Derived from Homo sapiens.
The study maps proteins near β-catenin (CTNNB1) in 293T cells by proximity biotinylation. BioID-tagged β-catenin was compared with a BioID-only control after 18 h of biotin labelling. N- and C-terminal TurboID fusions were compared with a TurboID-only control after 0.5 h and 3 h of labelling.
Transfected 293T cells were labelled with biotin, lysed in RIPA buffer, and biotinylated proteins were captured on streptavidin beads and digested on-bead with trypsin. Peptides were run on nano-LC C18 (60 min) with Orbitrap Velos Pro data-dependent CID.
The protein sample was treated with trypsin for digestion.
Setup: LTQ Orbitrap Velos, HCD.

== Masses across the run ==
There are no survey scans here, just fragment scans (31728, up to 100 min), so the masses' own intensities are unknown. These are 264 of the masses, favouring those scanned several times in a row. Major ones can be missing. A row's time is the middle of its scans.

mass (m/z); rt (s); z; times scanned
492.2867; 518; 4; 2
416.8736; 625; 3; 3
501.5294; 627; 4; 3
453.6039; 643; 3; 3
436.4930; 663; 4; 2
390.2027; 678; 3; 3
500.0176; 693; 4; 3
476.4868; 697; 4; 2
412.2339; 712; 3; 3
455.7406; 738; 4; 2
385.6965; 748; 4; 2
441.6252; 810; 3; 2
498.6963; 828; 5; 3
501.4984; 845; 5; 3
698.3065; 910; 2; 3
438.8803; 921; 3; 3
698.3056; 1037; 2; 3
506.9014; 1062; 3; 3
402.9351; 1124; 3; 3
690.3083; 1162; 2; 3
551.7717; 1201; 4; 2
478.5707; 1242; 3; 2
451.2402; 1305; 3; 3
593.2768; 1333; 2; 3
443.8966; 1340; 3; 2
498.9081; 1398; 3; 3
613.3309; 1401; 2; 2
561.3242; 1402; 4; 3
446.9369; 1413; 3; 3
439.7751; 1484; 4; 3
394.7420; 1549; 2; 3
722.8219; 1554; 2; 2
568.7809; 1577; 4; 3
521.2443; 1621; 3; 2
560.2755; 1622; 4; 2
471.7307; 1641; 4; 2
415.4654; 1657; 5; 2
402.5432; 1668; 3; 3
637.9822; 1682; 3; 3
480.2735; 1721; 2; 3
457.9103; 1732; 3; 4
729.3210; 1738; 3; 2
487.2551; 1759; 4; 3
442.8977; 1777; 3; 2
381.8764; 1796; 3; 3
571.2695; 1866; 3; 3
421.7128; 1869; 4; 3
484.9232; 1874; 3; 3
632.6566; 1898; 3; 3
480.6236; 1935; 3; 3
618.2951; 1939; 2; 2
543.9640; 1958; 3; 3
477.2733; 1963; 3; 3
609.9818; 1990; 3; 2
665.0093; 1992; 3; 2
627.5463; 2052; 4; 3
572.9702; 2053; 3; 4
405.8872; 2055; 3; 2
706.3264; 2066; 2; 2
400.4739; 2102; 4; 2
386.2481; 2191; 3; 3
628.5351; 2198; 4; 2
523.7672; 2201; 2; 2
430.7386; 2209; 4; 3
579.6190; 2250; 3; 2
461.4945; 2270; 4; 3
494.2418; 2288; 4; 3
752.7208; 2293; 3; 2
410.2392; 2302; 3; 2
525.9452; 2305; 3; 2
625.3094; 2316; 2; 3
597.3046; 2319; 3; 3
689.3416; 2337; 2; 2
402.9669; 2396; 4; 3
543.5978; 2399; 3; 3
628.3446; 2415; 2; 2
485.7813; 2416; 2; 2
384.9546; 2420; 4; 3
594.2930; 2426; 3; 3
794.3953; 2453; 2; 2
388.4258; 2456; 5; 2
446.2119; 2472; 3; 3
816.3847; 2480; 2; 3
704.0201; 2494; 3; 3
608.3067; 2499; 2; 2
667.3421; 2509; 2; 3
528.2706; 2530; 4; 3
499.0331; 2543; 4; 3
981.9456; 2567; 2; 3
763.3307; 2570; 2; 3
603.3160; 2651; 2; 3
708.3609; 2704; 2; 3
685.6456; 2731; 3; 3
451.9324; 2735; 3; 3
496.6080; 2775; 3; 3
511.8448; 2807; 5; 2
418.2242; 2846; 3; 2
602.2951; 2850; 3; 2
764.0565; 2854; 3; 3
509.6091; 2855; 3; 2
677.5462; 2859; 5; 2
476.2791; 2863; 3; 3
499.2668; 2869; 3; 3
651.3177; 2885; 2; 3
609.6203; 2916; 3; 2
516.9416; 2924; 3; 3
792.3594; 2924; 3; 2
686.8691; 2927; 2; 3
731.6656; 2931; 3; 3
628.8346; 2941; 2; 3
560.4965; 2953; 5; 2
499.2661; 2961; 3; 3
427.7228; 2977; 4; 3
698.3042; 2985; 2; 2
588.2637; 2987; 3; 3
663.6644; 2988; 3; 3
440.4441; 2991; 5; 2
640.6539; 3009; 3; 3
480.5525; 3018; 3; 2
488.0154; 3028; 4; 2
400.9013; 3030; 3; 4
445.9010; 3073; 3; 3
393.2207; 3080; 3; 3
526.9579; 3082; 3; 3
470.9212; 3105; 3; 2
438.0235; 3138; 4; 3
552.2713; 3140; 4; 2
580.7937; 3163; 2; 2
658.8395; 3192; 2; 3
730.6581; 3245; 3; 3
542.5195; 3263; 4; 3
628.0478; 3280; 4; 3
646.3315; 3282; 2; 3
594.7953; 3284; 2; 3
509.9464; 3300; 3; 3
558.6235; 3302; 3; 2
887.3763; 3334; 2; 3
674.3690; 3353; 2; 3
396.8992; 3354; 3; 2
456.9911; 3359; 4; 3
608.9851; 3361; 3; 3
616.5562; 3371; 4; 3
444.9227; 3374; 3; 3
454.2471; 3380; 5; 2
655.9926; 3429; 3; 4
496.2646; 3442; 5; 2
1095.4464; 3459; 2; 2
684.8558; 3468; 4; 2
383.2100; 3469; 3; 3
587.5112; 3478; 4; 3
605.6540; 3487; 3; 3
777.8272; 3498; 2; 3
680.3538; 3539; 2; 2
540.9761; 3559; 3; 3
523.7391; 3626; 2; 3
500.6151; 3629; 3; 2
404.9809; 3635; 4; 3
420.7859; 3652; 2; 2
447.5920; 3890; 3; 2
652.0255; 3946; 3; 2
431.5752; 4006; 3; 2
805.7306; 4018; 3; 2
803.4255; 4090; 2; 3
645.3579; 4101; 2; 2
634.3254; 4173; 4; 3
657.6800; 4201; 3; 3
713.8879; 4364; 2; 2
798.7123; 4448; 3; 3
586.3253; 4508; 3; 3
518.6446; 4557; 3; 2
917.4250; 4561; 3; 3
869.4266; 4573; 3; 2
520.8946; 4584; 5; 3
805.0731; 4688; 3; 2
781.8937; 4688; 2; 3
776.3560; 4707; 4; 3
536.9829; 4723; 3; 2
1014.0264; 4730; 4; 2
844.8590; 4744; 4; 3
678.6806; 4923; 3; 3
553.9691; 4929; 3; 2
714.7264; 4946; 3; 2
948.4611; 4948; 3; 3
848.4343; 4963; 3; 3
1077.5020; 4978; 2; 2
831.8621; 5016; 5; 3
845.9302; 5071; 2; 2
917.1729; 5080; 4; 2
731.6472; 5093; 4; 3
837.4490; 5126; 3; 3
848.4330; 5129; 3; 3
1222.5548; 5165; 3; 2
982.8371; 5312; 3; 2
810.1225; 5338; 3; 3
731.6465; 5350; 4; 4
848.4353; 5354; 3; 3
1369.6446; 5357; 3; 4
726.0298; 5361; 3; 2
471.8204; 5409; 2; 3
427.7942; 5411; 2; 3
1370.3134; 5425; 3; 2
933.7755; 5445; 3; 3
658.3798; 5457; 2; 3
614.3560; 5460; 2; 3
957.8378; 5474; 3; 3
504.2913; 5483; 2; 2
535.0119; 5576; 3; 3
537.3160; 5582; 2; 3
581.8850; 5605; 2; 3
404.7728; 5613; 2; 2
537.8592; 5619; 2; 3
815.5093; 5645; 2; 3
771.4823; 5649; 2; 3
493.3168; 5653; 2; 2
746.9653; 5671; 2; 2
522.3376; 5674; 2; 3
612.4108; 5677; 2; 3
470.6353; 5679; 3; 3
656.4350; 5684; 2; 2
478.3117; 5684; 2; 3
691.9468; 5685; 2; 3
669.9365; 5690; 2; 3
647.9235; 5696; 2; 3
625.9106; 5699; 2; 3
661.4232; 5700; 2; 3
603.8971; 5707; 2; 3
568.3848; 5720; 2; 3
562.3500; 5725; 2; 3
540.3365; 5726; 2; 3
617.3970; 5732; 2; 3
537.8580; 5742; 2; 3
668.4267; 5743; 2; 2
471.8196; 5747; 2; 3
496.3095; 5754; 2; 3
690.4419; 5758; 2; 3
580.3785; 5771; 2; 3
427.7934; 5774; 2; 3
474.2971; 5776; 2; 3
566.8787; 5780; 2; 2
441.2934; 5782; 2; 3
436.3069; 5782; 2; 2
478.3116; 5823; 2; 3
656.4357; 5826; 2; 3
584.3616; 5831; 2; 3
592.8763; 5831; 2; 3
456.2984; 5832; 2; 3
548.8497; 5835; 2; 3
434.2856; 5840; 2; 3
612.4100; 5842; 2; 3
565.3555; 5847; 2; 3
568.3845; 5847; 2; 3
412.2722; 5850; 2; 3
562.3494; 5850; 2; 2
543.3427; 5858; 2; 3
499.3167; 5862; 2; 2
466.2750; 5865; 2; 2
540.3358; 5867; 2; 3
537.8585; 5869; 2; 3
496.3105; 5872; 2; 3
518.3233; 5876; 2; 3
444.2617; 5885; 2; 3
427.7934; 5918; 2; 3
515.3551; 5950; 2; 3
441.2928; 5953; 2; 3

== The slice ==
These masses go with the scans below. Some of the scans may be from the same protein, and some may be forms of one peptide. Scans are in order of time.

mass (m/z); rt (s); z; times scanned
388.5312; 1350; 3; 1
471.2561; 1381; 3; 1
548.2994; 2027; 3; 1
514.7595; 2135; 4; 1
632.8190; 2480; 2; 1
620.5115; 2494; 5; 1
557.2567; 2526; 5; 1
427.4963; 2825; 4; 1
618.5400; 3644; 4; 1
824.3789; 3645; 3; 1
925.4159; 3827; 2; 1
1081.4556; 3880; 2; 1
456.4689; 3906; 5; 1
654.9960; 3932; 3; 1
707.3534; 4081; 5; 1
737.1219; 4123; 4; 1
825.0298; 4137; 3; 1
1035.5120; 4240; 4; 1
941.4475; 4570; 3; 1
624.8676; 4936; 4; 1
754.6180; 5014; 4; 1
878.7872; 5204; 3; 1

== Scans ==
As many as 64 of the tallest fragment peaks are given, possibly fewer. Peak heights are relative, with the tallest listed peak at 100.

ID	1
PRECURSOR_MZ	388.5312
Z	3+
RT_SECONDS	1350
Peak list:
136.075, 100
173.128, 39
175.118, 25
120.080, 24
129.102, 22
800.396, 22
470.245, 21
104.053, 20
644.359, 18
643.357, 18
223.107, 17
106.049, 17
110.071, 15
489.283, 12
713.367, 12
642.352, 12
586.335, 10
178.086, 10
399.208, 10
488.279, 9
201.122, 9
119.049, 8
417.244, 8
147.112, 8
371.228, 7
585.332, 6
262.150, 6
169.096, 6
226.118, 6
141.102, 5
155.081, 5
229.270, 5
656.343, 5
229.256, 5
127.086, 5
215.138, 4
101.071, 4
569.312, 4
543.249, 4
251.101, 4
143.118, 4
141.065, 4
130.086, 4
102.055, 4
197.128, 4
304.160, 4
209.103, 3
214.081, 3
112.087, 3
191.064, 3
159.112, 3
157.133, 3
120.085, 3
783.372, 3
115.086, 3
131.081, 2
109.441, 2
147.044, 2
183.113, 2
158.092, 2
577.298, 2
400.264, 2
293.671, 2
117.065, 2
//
Match: YSLSGSVAHSR (prob. 0.99)
From: SURP and G-patch domain-containing protein 2 (SUGP2, Q8IX01)
Annotated peaks:
- 136.08: Y immonium
- 175.12: y1
- 800.40: y8
- 470.25: y4
- 223.11: a2
- 110.07: H immonium
- 713.37: y7
- 399.21: y3
- 262.15: y2
- 656.34: y6
- 569.31: y5
- 251.10: b2
- 112.09: R-NH3 immonium
- 783.37: y8-NH3
- 158.09: y1-NH3
Further peaks fit a co-eluting peptide: MGPAIER (2+, m/z 387.20): y2 304.16, y3 417.24, y4 488.28, y5 585.33, y6 642.35

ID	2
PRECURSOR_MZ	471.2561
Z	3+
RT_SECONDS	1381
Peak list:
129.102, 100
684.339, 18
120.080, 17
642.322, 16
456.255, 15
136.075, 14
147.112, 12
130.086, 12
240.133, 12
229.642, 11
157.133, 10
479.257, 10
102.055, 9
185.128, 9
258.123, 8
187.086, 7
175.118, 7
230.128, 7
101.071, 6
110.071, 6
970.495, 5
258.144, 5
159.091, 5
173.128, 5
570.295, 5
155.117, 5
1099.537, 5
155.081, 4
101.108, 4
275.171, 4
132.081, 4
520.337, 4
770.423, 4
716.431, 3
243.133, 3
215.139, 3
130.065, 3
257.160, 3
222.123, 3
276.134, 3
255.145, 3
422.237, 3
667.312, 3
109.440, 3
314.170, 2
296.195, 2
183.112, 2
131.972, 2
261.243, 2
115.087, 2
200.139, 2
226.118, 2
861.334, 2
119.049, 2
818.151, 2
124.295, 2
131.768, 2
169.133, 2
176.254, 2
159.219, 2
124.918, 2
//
Match: KALEAEKYGFQK (prob. 0.99)
From: Pleckstrin homology domain-containing family A member 5 (PLEKHA5, Q9HAU0)
Annotated peaks:
- 129.10: y1-H2O
- 120.08: F immonium
- 136.08: Y immonium
- 147.11: y1
- 130.09: y1-NH3
- 240.13: y4++
- 479.26: y4
- 102.06: E immonium
- 101.07: Q immonium
- 970.50: y8
- 258.14: y2-NH3
- 1099.54: y9
- 101.11: a1
- 275.17: y2
- 257.16: y2-H2O
- 422.24: y3
- 314.17: ALE internal
- 296.20: b3-NH3
- 183.11: b2-NH3
- 200.14: b2

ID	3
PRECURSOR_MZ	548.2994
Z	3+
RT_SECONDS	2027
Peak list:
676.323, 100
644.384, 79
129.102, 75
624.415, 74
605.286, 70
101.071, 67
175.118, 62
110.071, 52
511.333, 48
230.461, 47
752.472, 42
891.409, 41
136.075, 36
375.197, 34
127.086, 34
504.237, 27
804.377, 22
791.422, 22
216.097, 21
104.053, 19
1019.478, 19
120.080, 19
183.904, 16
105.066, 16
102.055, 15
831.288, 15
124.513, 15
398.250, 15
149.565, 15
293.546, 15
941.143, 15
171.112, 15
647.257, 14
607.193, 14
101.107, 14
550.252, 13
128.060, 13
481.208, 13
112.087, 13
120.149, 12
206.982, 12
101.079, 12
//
Match: IRQLLQSQATEAER (prob. 0.99)
From: Adenomatous polyposis coli protein (APC, P25054)
Annotated peaks:
- 676.32: y6
- 624.42: b5
- 605.29: y5
- 101.07: Q immonium
- 175.12: y1
- 511.33: b4
- 752.47: b6
- 891.41: y8
- 375.20: y3
- 127.09: b2-NH3++
- 504.24: y4
- 804.38: y7
- 216.10: QS internal
- 1019.48: y9
- 102.06: E immonium
- 398.25: b3
- 112.09: R-NH3 immonium

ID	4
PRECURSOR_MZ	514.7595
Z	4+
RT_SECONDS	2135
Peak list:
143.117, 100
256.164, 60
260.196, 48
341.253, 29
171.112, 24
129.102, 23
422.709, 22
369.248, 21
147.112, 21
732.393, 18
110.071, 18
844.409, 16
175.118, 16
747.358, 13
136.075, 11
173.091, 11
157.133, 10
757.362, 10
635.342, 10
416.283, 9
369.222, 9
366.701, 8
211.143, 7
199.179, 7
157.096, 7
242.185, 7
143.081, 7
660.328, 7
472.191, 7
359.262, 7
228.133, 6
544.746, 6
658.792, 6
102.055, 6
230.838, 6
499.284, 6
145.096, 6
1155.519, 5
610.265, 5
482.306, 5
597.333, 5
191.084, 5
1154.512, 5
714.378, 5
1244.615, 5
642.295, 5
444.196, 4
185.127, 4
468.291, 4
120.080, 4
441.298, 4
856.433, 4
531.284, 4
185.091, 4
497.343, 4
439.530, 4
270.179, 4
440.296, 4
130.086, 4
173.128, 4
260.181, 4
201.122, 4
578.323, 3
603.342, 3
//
Match: GIGLGNYHPATENPGTSSKR (prob. 0.90)
From: Adenomatous polyposis coli protein (APC, P25054)
Annotated peaks:
- 143.12: a2
- 171.11: b2
- 732.39: y7
- 110.07: H immonium
- 175.12: y1
- 136.08: Y immonium
- 635.34: y6
- 366.70: y7++
- 472.19: GNYH internal
- 228.13: b3
- 102.06: E immonium
- 714.38: y7-H2O
- 1244.62: y12
- 578.32: y5
Further peaks fit a co-eluting peptide: ALPSEELNR (2+, m/z 514.77): b2 185.13, y4 531.28, y5 660.33, y6 747.36, y7 844.41

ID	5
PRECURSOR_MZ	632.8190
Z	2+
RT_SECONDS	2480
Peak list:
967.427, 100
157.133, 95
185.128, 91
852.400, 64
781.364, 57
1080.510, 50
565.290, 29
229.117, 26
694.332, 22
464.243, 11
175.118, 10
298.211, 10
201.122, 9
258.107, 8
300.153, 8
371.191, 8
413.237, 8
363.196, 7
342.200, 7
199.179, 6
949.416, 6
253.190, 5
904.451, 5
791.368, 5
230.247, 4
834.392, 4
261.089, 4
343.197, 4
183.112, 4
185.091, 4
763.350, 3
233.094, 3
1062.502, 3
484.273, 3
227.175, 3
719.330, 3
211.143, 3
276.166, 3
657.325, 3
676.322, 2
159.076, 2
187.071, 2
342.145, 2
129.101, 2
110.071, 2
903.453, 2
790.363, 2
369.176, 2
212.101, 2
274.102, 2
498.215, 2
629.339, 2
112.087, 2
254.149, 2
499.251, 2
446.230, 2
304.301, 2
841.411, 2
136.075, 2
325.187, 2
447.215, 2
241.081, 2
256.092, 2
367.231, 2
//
Match: ALLDASETTSTR (prob. 0.99)
From: E3 ubiquitin/ISG15 ligase TRIM25 (TRIM25, Q14258)
Annotated peaks:
- 967.43: y9
- 157.13: a2
- 185.13: b2
- 852.40: y8
- 781.36: y7
- 1080.51: y10
- 565.29: y5
- 229.12: LD internal
- 694.33: y6
- 464.24: y4
- 175.12: y1
- 298.21: b3
- 201.12: LD-CO internal
- 300.15: LDA internal
- 413.24: b4
- 363.20: y3
- 342.20: LLD internal
- 199.18: LL-CO internal
- 949.42: y9-H2O
- 834.39: y8-H2O
- 763.35: y7-H2O
- 1062.50: y10-H2O
- 484.27: b5
- 227.18: LL internal
- 276.17: y2
- 676.32: y6-H2O
- 159.08: AS internal
- 187.07: DA internal
- 274.10: DAS internal
- 112.09: R-NH3 immonium
- 446.23: y4-H2O
- 447.22: y4-NH3
- 256.09: DAS-H2O internal

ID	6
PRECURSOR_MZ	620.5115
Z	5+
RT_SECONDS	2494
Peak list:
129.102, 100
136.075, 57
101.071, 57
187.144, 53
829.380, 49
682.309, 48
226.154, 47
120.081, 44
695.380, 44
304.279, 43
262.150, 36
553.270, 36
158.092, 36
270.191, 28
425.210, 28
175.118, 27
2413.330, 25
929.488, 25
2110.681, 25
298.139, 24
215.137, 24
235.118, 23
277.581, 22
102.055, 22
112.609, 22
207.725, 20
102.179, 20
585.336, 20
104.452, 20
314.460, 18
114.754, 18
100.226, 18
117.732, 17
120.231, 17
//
Match: LRPEAQPHPSAGPKPAESKQYFEQYSR (prob. 0.90)
From: Tight junction protein 1 (TJP1, Q07157)
Annotated peaks:
- 136.08: Y immonium
- 101.07: Q immonium
- 829.38: y6
- 682.31: y5
- 226.15: PK internal
- 120.08: F immonium
- 695.38: b6
- 262.15: y2
- 553.27: y4
- 158.09: y1-NH3
- 270.19: b2
- 425.21: y3
- 175.12: y1
- 929.49: b8
- 298.14: PEA internal
- 235.12: PH internal
- 102.06: E immonium

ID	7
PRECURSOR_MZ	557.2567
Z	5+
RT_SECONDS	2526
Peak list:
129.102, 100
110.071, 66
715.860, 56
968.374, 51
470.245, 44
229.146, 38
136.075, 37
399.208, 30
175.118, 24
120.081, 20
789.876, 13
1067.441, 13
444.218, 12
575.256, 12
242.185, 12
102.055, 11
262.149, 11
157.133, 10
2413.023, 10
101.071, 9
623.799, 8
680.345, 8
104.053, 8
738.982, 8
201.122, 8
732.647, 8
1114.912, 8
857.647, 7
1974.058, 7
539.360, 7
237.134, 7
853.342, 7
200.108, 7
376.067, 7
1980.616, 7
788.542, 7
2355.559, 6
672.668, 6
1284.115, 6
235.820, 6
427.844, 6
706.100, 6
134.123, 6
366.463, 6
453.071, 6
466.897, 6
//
Compared with scan 1, the neutral mass is about 1618.68 Da heavier. Recurring here: that scan's y1, y2, y3 and y4.
Match: SRAEMYDDVHSDGRYSLSGSVAHSR (prob. 0.90)
From: SURP and G-patch domain-containing protein 2 (SUGP2, Q8IX01)
Annotated peaks:
- 110.07: H immonium
- 968.37: b8
- 470.25: y4
- 136.08: Y immonium
- 399.21: y3
- 175.12: y1
- 789.88: y15++
- 1067.44: b9
- 444.22: b4
- 575.26: b5
- 102.06: E immonium
- 262.15: y2
- 680.35: y13-NH3++
- 104.05: M immonium
- 201.12: SL internal
- 237.13: VH internal
- 853.34: b7
- 200.11: y3++

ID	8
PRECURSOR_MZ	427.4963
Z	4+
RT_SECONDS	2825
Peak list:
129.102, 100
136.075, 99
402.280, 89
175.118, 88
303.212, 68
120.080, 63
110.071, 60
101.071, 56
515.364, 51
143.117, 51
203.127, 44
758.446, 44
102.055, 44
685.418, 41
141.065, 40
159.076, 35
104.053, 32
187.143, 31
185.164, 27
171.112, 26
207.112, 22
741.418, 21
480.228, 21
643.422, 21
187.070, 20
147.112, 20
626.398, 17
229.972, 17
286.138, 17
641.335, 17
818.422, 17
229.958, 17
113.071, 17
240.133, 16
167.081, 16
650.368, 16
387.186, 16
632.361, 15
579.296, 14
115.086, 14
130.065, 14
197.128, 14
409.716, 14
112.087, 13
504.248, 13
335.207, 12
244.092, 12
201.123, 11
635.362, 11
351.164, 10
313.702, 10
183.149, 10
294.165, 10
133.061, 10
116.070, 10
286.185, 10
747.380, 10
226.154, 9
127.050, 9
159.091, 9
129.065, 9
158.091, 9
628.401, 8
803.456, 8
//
Match: ADHRVVGTIDQLVKR (prob. 0.99)
From: SURP and G-patch domain-containing protein 2 (SUGP2, Q8IX01)
Annotated peaks:
- 402.28: y3
- 175.12: y1
- 303.21: y2
- 110.07: H immonium
- 101.07: Q immonium
- 515.36: y4
- 758.45: y6
- 159.08: a2
- 741.42: y6-NH3
- 480.23: b4
- 643.42: y5
- 187.07: b2
- 626.40: y5-NH3
- 818.42: b8-H2O
- 387.19: GTID internal
- 579.30: b5
- 409.72: b8-H2O++
- 112.09: R-NH3 immonium
- 313.70: y5-NH3++
- 286.19: y2-NH3
- 158.09: y1-NH3

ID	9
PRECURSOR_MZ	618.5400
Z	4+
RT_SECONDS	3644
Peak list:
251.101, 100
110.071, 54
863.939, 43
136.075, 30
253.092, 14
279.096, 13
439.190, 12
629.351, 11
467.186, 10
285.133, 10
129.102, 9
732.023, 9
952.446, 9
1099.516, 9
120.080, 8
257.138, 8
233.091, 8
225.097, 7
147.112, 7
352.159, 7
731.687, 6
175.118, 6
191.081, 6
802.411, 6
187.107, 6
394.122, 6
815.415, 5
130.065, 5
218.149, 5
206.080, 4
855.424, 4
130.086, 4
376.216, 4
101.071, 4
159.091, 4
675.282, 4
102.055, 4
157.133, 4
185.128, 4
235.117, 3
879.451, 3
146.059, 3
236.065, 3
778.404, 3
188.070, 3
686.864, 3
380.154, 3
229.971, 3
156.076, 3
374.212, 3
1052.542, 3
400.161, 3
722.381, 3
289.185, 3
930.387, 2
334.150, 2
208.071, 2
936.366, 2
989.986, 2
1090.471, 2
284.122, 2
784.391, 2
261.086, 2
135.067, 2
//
Match: DYDVDHPGEADSVLRGGSQVQAR (prob. 0.99)
From: SURP and G-patch domain-containing protein 2 (SUGP2, Q8IX01)
Annotated peaks:
- 251.10: a2
- 110.07: H immonium
- 863.94: y17++
- 136.08: Y immonium
- 253.09: DH internal
- 279.10: b2
- 629.35: y12++
- 467.19: DVDH internal
- 732.02: y21+++ iso1
- 225.10: DH-CO internal
- 352.16: VDH internal
- 731.69: y21+++
- 175.12: y1
- 802.41: y8
- 187.11: SV internal
- 394.12: b3
- 815.42: y16++
- 855.42: y17-NH3++
- 101.07: Q immonium
- 102.06: E immonium
- 235.12: HP internal
- 686.86: y13++
- 374.21: y3
- 722.38: y14++
- 989.99: y19++
- 284.12: PGE internal
- 261.09: b2-H2O

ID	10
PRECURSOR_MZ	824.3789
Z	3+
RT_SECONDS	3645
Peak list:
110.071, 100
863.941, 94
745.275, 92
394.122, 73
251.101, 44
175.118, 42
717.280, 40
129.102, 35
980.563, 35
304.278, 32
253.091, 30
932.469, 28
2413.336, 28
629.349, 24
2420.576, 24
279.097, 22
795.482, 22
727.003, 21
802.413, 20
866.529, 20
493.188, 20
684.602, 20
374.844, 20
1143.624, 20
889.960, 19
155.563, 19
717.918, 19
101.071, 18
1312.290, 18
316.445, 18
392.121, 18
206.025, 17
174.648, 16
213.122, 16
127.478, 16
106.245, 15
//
The same neutral mass as scan 9, at another charge and at about the same time. The peaks in common include that scan's b2, b3, y1, y8, y12++ and y17++.
Match: DYDVDHPGEADSVLRGGSQVQAR (prob. 0.90)
From: SURP and G-patch domain-containing protein 2 (SUGP2, Q8IX01)
Annotated peaks:
- 110.07: H immonium
- 863.94: y17++
- 745.28: b6
- 394.12: b3
- 251.10: a2
- 175.12: y1
- 717.28: a6
- 253.09: DH internal
- 932.47: y18++
- 629.35: y12++
- 279.10: b2
- 802.41: y8
- 493.19: b4
- 101.07: Q immonium

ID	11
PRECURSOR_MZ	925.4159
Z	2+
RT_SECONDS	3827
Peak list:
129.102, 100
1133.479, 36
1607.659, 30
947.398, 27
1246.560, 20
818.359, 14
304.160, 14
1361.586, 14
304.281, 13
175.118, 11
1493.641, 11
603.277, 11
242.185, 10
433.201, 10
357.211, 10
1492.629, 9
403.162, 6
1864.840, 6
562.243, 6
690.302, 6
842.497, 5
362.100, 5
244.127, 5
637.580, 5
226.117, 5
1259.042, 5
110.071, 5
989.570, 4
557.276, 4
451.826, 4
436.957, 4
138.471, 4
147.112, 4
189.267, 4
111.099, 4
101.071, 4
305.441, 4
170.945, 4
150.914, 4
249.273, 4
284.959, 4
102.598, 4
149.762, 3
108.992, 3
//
Match: IKDMDLWEQQEEER at M+1 (prob. 0.90)
From: Eukaryotic translation initiation factor 3 subunit A (EIF3A, Q14152)
Annotated peaks:
- 1133.48: y8
- 1607.66: y12
- 947.40: y7
- 1246.56: y9
- 818.36: y6
- 304.16: y2
- 1361.59: y10
- 175.12: y1
- 1493.64: y11 iso1
- 603.28: b5
- 242.19: b2
- 433.20: y3
- 357.21: b3
- 1492.63: y11
- 562.24: y4
- 690.30: y5
- 362.10: DMD internal
- 244.13: KD internal
- 557.28: LWEQ internal
- 101.07: Q immonium

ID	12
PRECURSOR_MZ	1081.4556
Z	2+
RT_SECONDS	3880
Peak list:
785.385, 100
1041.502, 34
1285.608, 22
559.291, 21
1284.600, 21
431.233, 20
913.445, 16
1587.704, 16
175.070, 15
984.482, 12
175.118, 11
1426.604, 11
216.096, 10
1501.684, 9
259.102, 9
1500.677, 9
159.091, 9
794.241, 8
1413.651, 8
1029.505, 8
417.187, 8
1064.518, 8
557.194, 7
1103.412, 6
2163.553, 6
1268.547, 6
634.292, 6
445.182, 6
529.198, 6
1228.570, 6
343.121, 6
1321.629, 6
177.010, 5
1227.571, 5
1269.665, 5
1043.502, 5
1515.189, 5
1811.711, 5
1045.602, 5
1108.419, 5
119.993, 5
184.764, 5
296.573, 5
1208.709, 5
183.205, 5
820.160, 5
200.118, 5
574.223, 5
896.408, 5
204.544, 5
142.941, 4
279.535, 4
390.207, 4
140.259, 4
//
Match: SGNWESSEGWGAQPEGAGAQR at M+1 (prob. 0.90)
From: Sorting nexin-9 (SNX9, Q9Y5X1)
Annotated peaks:
- 785.39: y8
- 1041.50: y11
- 1285.61: y13 iso1
- 559.29: y6
- 1284.60: y13
- 431.23: y4
- 913.45: y9
- 1587.70: y16
- 175.07: SS internal
- 984.48: y10
- 175.12: y1
- 1501.68: y15 iso1
- 259.10: b3
- 1500.68: y15
- 159.09: W immonium
- 1413.65: y14
- 417.19: a4
- 557.19: b5-NH3
- 634.29: y13-NH3++
- 445.18: b4
- 1228.57: y12 iso1
- 1227.57: y12
- 574.22: b5

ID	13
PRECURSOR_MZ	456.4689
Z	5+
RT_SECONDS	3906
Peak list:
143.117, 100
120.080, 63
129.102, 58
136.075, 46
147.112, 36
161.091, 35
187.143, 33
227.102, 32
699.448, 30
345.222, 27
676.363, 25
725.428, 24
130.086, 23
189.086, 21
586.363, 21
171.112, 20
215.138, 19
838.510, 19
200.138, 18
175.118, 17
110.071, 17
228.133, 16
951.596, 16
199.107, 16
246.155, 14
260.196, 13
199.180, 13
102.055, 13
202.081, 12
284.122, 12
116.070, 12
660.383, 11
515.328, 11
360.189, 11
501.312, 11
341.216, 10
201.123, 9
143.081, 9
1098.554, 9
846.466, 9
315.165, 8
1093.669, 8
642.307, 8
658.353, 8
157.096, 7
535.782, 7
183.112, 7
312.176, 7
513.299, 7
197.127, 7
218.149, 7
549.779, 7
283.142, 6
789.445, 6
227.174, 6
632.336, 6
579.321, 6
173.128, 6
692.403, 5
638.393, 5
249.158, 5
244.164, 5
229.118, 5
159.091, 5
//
Match: GISTKPVYIPEVELNHKLIK (prob. 0.90)
From: E3 ubiquitin/ISG15 ligase TRIM25 (TRIM25, Q14258)
Annotated peaks:
- 143.12: a2
- 129.10: y1-H2O
- 136.08: Y immonium
- 147.11: y1
- 187.14: y3++
- 130.09: y1-NH3
- 171.11: b2
- 110.07: H immonium
- 260.20: y2
- 102.06: E immonium
- 660.38: y11++
- 360.19: PVY internal
- 846.47: b8
- 1093.67: y9
- 789.45: y13-H2O++

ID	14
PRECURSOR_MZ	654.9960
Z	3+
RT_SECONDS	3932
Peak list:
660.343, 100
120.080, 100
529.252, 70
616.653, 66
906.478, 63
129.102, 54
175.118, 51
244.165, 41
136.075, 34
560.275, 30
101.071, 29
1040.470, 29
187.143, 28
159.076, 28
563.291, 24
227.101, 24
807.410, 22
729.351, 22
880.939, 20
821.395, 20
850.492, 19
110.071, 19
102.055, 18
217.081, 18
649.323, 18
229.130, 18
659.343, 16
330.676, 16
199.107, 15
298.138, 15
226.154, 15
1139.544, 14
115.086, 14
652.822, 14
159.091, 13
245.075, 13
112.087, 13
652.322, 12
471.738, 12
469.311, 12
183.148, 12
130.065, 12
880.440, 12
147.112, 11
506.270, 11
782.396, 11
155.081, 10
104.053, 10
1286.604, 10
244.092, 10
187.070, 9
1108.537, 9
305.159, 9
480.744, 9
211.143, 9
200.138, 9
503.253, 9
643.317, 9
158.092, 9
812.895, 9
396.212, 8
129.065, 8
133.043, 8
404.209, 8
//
Match: DAGREGLRSDVFPGPSFR (prob. 0.98)
From: SURP and G-patch domain-containing protein 2 (SUGP2, Q8IX01)
Annotated peaks:
- 660.34: y6
- 120.08: F immonium
- 616.65: y17+++
- 906.48: y8
- 175.12: y1
- 101.07: AG-CO internal
- 1040.47: b10-NH3
- 159.08: a2
- 563.29: y5
- 807.41: y7
- 729.35: b14++
- 880.94: y16-NH3++ iso1
- 821.40: b16++
- 102.06: E immonium
- 649.32: p-NH3+++
- 330.68: y6++
- 1139.54: b11-NH3
- 652.82: b12++ iso1
- 112.09: R-NH3 immonium
- 652.32: b12++
- 471.74: b9++
- 880.44: y16-NH3++
- 506.27: y4
- 782.40: y14++
- 155.08: PG internal
- 1286.60: b12-NH3
- 244.09: b3
- 187.07: b2
- 1108.54: y10
- 305.16: y2-NH3
- 643.32: y6-NH3
- 158.09: y1-NH3
- 129.07: AG internal
- 404.21: y7++

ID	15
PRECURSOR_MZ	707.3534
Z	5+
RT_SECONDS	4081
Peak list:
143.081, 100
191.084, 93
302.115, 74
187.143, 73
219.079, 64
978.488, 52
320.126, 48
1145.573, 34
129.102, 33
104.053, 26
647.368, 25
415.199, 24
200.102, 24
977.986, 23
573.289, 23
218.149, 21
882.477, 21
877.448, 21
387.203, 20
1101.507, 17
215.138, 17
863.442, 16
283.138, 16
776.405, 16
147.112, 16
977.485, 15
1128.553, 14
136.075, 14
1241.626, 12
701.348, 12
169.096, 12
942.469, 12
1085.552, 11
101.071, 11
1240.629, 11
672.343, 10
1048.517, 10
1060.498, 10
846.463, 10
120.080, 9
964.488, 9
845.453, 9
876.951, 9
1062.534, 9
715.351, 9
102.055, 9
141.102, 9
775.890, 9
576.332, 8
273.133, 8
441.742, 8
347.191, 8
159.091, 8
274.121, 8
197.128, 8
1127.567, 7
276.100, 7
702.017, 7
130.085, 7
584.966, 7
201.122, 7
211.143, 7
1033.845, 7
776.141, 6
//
Match: SMTLPSYRPAPLVSGDLR[Deamidated]ENMAPANSEATKEAK (prob. 0.15); else SMTLPSYRPAPLVSGDLREN[Deamidated]MAPANSEATKEAK (prob. 0.10); else SMTLPSYRPAPLVSGDLRENMAPANSEATKEAK at M+1 (prob. 0.10); else something unlisted (prob. 0.65)
From: Rab11 family-interacting protein 1 (RAB11FIP1, Q6WKZ4), if the peptide is right
Annotated peaks under the best match:
- 191.08: a2
- 302.12: b3-H2O
- 187.14: TL-CO internal
- 219.08: b2
- 320.13: b3
- 1145.57: y11
- 129.10: y1-H2O
- 104.05: M immonium
- 647.37: y6
- 415.20: b4-H2O
- 573.29: y11++
- 218.15: y2
- 1101.51: y21-NH3++
- 215.14: TL internal
- 863.44: y8
- 283.14: PAN internal
- 776.41: y7
- 147.11: y1
- 977.49: y9
- 1128.55: y11-NH3
- 136.08: Y immonium
- 169.10: PA internal
- 672.34: PSYRPA internal
- 1048.52: y10
- 1060.50: y20++
- 102.06: E immonium
- 141.10: PA-CO internal
- 576.33: y5
- 347.19: y3
- 197.13: TL-H2O internal
- 1127.57: y11-H2O
- 130.09: y1-NH3
- 201.12: y2-NH3
- 211.14: LP internal

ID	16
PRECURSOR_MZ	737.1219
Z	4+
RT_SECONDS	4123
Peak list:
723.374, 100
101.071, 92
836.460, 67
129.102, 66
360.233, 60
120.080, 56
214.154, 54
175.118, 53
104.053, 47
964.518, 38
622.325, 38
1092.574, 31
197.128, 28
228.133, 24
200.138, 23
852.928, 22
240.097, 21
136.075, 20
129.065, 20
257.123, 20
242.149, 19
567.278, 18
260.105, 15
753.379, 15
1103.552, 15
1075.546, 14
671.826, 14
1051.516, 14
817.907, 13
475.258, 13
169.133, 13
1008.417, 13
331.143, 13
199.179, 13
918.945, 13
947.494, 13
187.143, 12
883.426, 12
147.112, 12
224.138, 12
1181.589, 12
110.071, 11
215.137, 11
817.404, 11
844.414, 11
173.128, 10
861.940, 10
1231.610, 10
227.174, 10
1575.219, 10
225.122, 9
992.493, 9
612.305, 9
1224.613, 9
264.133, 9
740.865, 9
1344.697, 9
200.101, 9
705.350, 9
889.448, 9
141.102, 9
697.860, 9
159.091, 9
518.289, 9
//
Match: QLFYKRPDFAQQQAMQQLTFDGKR at M+1 (prob. 0.55); else QLFYKRPDFAQQ[Deamidated]QAMQQLTFDGKR (prob. 0.15); else QLFYKRPDFAQQQ[Deamidated]AMQQLTFDGKR (prob. 0.15); else something unlisted (prob. 0.15)
From: pre-mRNA 3' end processing protein WDR33 (WDR33, Q9C0J8)
Annotated peaks under the best match:
- 723.37: y6
- 101.07: a1
- 360.23: y3
- 120.08: F immonium
- 214.15: a2
- 175.12: y1
- 104.05: M immonium
- 964.52: y8
- 622.33: y5
- 1092.57: y9
- 197.13: LT-H2O internal
- 852.93: b14-NH3++
- 136.08: Y immonium
- 257.12: QQ internal
- 242.15: b2
- 260.11: MQ internal
- 753.38: b12-NH3++
- 1075.55: y9-NH3
- 817.91: b13-NH3++ iso1
- 475.26: y4
- 331.14: QAM internal
- 947.49: y8-NH3
- 187.14: LT-CO internal
- 224.14: b2-H2O
- 215.14: LT internal
- 817.40: b13-NH3++
- 225.12: b2-NH3
- 612.31: y10++
- 200.10: AQ internal
- 697.86: b11++
- 159.09: y4+++

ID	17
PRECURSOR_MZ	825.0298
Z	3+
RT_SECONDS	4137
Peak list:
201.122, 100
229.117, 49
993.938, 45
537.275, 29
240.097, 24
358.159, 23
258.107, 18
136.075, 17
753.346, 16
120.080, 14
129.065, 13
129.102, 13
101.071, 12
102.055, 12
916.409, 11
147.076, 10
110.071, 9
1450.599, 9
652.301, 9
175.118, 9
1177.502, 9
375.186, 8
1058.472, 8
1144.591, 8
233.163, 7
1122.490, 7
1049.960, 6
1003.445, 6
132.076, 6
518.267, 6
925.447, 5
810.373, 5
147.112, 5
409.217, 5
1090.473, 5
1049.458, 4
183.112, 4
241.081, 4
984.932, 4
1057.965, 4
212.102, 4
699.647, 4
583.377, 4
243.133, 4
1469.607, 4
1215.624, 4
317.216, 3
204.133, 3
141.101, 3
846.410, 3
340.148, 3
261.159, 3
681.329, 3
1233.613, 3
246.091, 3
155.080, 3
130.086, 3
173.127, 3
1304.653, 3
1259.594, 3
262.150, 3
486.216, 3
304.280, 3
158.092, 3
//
Match: DLEQPTYRYESSSYTDQFSR at M+1 (prob. 0.90)
From: Tight junction protein 1 (TJP1, Q07157)
Annotated peaks:
- 201.12: a2
- 229.12: b2
- 993.94: y16++
- 537.28: y4
- 240.10: EQ-H2O internal
- 358.16: b3
- 258.11: EQ internal
- 136.08: Y immonium
- 753.35: y6
- 120.08: F immonium
- 101.07: Q immonium
- 102.06: E immonium
- 916.41: y7
- 652.30: y5
- 175.12: y1
- 1177.50: y10
- 1058.47: y17++ iso1
- 1122.49: y18++
- 1049.96: y17-NH3++ iso1
- 518.27: PTYR internal
- 810.37: PTYRYE internal
- 409.22: y3
- 1090.47: y9
- 1049.46: y17-NH3++
- 984.93: y16-H2O++
- 1057.97: y17++
- 243.13: LE internal
- 340.15: b3-H2O
- 681.33: PTYRY internal
- 262.15: y2
- 486.22: b4
- 158.09: y1-NH3

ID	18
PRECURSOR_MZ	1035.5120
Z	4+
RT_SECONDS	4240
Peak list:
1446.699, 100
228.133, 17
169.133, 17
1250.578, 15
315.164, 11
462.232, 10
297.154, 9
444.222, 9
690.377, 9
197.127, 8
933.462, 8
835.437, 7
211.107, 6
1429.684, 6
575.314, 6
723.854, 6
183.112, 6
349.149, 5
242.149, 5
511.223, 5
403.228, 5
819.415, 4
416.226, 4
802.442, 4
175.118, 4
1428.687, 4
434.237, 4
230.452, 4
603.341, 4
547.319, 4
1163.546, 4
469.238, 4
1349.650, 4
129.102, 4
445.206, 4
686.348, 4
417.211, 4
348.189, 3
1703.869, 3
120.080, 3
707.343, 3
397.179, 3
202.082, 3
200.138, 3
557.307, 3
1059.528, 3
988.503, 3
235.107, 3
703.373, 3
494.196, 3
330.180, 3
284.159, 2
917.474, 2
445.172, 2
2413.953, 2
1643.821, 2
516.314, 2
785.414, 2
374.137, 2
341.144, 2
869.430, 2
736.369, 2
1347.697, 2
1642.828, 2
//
Match: LNSFIQVDAPDQKGTEIKPGQNNPVPVSETNESSIVER at M+2 (prob. 0.30); else LNSFIQVDAPDQKGTEIKPGQNN[Deamidated]PVPVSETNESSIVER at M+1 (prob. 0.30); else LNSFIQVDAPDQKGTEIKPGQN[Deamidated]NPVPVSETNESSIVER at M+1 (prob. 0.25); else LNSFIQVDAPDQKGTEIKPGQ[Deamidated]NNPVPVSETNESSIVER at M+1 (prob. 0.05)
From: Adenomatous polyposis coli protein (APC, P25054)
Annotated peaks under the best match:
- 1446.70: y13
- 228.13: b2
- 169.13: PV-CO internal
- 1250.58: y11
- 315.16: b3
- 462.23: b4
- 297.15: b3-H2O
- 444.22: b4-H2O
- 690.38: y6
- 197.13: PV internal
- 933.46: y8
- 211.11: b2-NH3
- 1429.68: y13-NH3
- 575.31: b5
- 723.85: y13++
- 349.15: NSF internal
- 242.15: IQ internal
- 511.22: PGQNN internal
- 403.23: y3
- 819.42: y7
- 802.44: b7
- 175.12: y1
- 1428.69: y13-H2O
- 434.24: a4
- 603.34: y5
- 547.32: a5
- 1163.55: y10
- 469.24: PDQK internal
- 1349.65: y12
- 445.21: b4-NH3
- 686.35: b6-NH3
- 348.19: SFI internal
- 120.08: F immonium
- 397.18: PGQN internal
- 202.08: NS internal
- 200.14: a2
- 557.31: b5-H2O
- 988.50: b9
- 235.11: SF internal
- 703.37: b6
- 330.18: SFI-H2O internal
- 284.16: PVS internal
- 917.47: b8
- 1643.82: y15 iso1
- 516.31: y4
- 785.41: b7-NH3
- 341.14: PDQ internal
- 1642.83: y15

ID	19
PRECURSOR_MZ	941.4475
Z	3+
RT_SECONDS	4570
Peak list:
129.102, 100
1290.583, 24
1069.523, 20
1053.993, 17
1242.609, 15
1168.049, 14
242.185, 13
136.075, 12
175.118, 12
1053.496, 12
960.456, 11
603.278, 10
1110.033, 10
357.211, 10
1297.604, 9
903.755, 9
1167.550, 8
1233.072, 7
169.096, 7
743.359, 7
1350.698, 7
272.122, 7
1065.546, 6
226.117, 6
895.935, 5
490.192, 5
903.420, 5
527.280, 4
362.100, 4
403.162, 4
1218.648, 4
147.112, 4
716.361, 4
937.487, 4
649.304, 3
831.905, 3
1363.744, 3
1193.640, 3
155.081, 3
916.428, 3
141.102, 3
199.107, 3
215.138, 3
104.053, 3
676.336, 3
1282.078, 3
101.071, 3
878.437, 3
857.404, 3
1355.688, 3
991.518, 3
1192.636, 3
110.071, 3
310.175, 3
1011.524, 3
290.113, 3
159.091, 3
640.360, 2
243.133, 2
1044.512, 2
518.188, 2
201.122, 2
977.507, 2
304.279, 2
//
Match: IKDMDLWEQQEEERITTMQLER at M+1 (prob. 0.90)
From: Eukaryotic translation initiation factor 3 subunit A (EIF3A, Q14152)
Annotated peaks:
- 1290.58: y20++
- 1053.99: y16++ iso1
- 1168.05: y18++ iso1
- 242.19: b2
- 175.12: y1
- 1053.50: y16++
- 960.46: y15++
- 603.28: b5
- 1110.03: y17++
- 357.21: b3
- 903.76: y21+++ iso1
- 1167.55: y18++
- 1233.07: y19++
- 895.94: y14++
- 490.19: KDMD internal
- 903.42: y21+++
- 362.10: DMD internal
- 716.36: b6
- 831.91: y13++
- 104.05: M immonium
- 676.34: y5
- 1282.08: y20-NH3++
- 101.07: Q immonium
- 878.44: y7
- 991.52: y8
- 159.09: W immonium

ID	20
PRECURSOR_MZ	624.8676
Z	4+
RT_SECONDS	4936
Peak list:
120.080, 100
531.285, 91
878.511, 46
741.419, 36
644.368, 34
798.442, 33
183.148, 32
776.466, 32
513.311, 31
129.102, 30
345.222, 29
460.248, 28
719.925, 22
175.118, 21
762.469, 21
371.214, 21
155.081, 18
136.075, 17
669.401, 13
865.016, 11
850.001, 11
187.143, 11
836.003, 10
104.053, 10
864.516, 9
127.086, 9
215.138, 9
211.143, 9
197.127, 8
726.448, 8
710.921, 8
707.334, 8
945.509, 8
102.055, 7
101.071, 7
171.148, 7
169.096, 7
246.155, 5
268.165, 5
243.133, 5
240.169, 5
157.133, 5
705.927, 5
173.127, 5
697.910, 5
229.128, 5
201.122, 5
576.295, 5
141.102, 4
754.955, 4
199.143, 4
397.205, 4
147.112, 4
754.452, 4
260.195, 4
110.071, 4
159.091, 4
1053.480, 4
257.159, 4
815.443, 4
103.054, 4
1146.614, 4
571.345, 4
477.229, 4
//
Match: VVLREAGFLRPVTIFGPIADVAR (prob. 0.99)
From: Tight junction protein 1 (TJP1, Q07157)
Annotated peaks:
- 120.08: F immonium
- 531.29: y5
- 878.51: b16++
- 741.42: y7
- 644.37: y6
- 798.44: y8
- 183.15: PI-CO internal
- 776.47: b14++
- 345.22: y3
- 460.25: y4
- 719.93: b13++
- 175.12: y1
- 371.21: y7++
- 155.08: GP internal
- 669.40: b12++
- 850.00: b15++
- 187.14: TI-CO internal
- 127.09: GP-CO internal
- 215.14: TI internal
- 211.14: PI internal
- 197.13: PV internal
- 710.92: b13-H2O++
- 945.51: y9
- 102.06: E immonium
- 171.15: a2
- 246.16: y2
- 268.17: GPI internal
- 173.13: VT-CO internal
- 229.13: y2-NH3
- 201.12: VT internal
- 199.14: b2
- 397.21: PIAD internal
- 571.35: b10++
Further peaks fit a co-eluting peptide: KTDFEVFDALMVDSQK (3+, m/z 624.97): y1 147.11, y4 477.23, y5 576.30, y6 707.33, b9 1053.48

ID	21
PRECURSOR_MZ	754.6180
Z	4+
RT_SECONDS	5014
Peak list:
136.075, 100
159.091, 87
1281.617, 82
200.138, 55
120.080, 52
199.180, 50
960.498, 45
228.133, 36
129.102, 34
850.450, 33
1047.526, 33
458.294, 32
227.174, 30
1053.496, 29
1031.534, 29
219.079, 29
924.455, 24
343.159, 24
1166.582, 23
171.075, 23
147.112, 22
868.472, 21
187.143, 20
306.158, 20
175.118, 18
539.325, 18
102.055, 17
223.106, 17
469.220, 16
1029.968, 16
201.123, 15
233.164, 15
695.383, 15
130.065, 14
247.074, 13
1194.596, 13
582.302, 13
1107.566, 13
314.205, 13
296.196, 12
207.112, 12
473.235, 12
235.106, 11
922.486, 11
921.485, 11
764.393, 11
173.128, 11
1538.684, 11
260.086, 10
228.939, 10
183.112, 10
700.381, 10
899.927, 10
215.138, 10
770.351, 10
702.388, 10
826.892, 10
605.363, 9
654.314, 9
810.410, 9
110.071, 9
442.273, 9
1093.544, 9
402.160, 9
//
Match: TLLKEDPAYWFLSDENSLEYKYYK (prob. 0.90)
From: SURP and G-patch domain-containing protein 2 (SUGP2, Q8IX01)
Annotated peaks:
- 136.08: Y immonium
- 159.09: W immonium
- 120.08: F immonium
- 129.10: y1-H2O
- 1053.50: b18-NH3++
- 1031.53: b9
- 147.11: y1
- 868.47: b8
- 187.14: a2
- 102.06: E immonium
- 473.24: y3
- 764.39: y5
- 1538.68: y12
- 700.38: b6
- 899.93: y14++
- 215.14: b2
- 1093.54: y8
Further peaks fit a co-eluting peptide: LLSFSPEEFPTLK (2+, m/z 754.40): b2 227.17, b3 314.21, y4 458.29, y5 605.36, y8 960.50, y9 1047.53, y10 1194.60, y11 1281.62

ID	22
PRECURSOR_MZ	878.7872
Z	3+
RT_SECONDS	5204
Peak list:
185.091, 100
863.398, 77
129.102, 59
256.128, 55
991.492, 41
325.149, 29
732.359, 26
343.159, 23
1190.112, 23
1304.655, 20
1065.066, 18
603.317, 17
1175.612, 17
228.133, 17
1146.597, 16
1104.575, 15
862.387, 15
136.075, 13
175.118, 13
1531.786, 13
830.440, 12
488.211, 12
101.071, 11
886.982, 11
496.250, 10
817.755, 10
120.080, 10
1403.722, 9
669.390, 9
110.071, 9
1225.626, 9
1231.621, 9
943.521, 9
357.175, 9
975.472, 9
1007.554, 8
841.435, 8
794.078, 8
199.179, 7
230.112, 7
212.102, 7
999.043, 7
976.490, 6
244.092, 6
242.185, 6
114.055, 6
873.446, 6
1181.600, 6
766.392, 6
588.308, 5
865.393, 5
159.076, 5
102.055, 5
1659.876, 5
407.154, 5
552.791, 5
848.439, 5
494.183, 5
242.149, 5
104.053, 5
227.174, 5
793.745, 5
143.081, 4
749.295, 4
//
Match: [Acetyl]-AAASYDQLLKQVEALKMENSNLR (prob. 0.99)
From: Adenomatous polyposis coli protein (APC, P25054)
Annotated peaks:
- 185.09: b2
- 863.40: y7
- 256.13: b3
- 991.49: y8
- 325.15: b4-H2O
- 732.36: y6
- 343.16: b4
- 1190.11: y20++
- 1304.66: y11
- 1065.07: y18++
- 603.32: y5
- 1175.61: y10
- 228.13: a3
- 1146.60: y19++
- 1104.58: y9
- 862.39: b8
- 136.08: Y immonium
- 175.12: y1
- 1531.79: y13
- 830.44: y14++
- 488.21: b5-H2O
- 101.07: Q immonium
- 886.98: y15++
- 496.25: y8++
- 1403.72: y12
- 1225.63: y21++
- 1231.62: b11
- 943.52: y16++
- 357.18: DQL internal
- 975.47: b9
- 1007.55: y17++
- 794.08: y20+++ iso1
- 199.18: LL-CO internal
- 230.11: AAS internal
- 212.10: AAS-H2O internal
- 999.04: y17-NH3++
- 976.49: b9 iso1
- 244.09: DQ internal
- 242.19: LK internal
- 114.06: b1
- 1181.60: y20-NH3++
- 766.39: y13++
- 588.31: y10++
- 159.08: AS internal
- 102.06: E immonium
- 1659.88: y14
- 407.15: YDQ internal
- 552.79: y9++
- 494.18: SYDQ internal
- 242.15: QL internal
- 104.05: M immonium
- 227.17: LL internal
- 793.75: y20+++
- 143.08: AA internal

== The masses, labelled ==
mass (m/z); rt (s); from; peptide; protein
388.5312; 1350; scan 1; YSLSGSVAHSR; SUGP2
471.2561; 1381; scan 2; KALEAEKYGFQK; PLEKHA5
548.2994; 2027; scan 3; IRQLLQSQATEAER; APC
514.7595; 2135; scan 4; GIGLGNYHPATENPGTSSKR; APC
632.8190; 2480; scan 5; ALLDASETTSTR; TRIM25
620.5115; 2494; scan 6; LRPEAQPHPSAGPKPAESKQYFEQYSR; TJP1
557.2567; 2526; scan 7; SRAEMYDDVHSDGRYSLSGSVAHSR; SUGP2
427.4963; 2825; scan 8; ADHRVVGTIDQLVKR; SUGP2
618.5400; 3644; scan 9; DYDVDHPGEADSVLRGGSQVQAR; SUGP2
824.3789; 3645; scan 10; DYDVDHPGEADSVLRGGSQVQAR; SUGP2
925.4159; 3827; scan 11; IKDMDLWEQQEEER at M+1; EIF3A
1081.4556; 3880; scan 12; SGNWESSEGWGAQPEGAGAQR at M+1; SNX9
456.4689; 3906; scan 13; GISTKPVYIPEVELNHKLIK; TRIM25
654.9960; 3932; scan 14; DAGREGLRSDVFPGPSFR; SUGP2
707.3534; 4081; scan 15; SMTLPSYRPAPLVSGDLR[Deamidated]ENMAPANSEATKEAK (only a guess); RAB11FIP1, if the peptide is right
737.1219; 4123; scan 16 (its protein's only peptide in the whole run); QLFYKRPDFAQQQAMQQLTFDGKR at M+1 (modification uncertain); WDR33 (rests on one peptide)
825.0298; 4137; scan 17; DLEQPTYRYESSSYTDQFSR at M+1; TJP1
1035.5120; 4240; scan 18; LNSFIQVDAPDQKGTEIKPGQNNPVPVSETNESSIVER at M+2 (uncertain); APC
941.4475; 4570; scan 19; IKDMDLWEQQEEERITTMQLER at M+1; EIF3A
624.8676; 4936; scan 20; VVLREAGFLRPVTIFGPIADVAR; TJP1
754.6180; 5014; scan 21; TLLKEDPAYWFLSDENSLEYKYYK; SUGP2
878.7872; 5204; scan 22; [Acetyl]-AAASYDQLLKQVEALKMENSNLR; APC

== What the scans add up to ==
- Scans 1, 7, 8, 9, 10, 14 and 21: 6 peptides of SURP and G-patch domain-containing protein 2 (SUGP2, Q8IX01). These scans cover residues 49-91, 190-212, 582-596 and 608-631 of its 1082 residues.
- Scans 3, 4, 18 and 22: 4 peptides of Adenomatous polyposis coli protein (APC, P25054). These scans cover residues 2-24, 231-244, 857-876 and 2722-2759 of its 2843 residues.
- Scans 5 and 13: 2 peptides of E3 ubiquitin/ISG15 ligase TRIM25 (TRIM25, Q14258). These scans cover residues 250-261 and 316-335 of its 630 residues.
- Scans 6, 17 and 20: 3 peptides of Tight junction protein 1 (TJP1, Q07157). These scans cover residues 636-658, 1053-1072 and 1171-1197 of its 1748 residues.
- Scans 11 and 19: 2 peptides of Eukaryotic translation initiation factor 3 subunit A (EIF3A, Q14152). These scans cover residues 719-740 of its 1382 residues.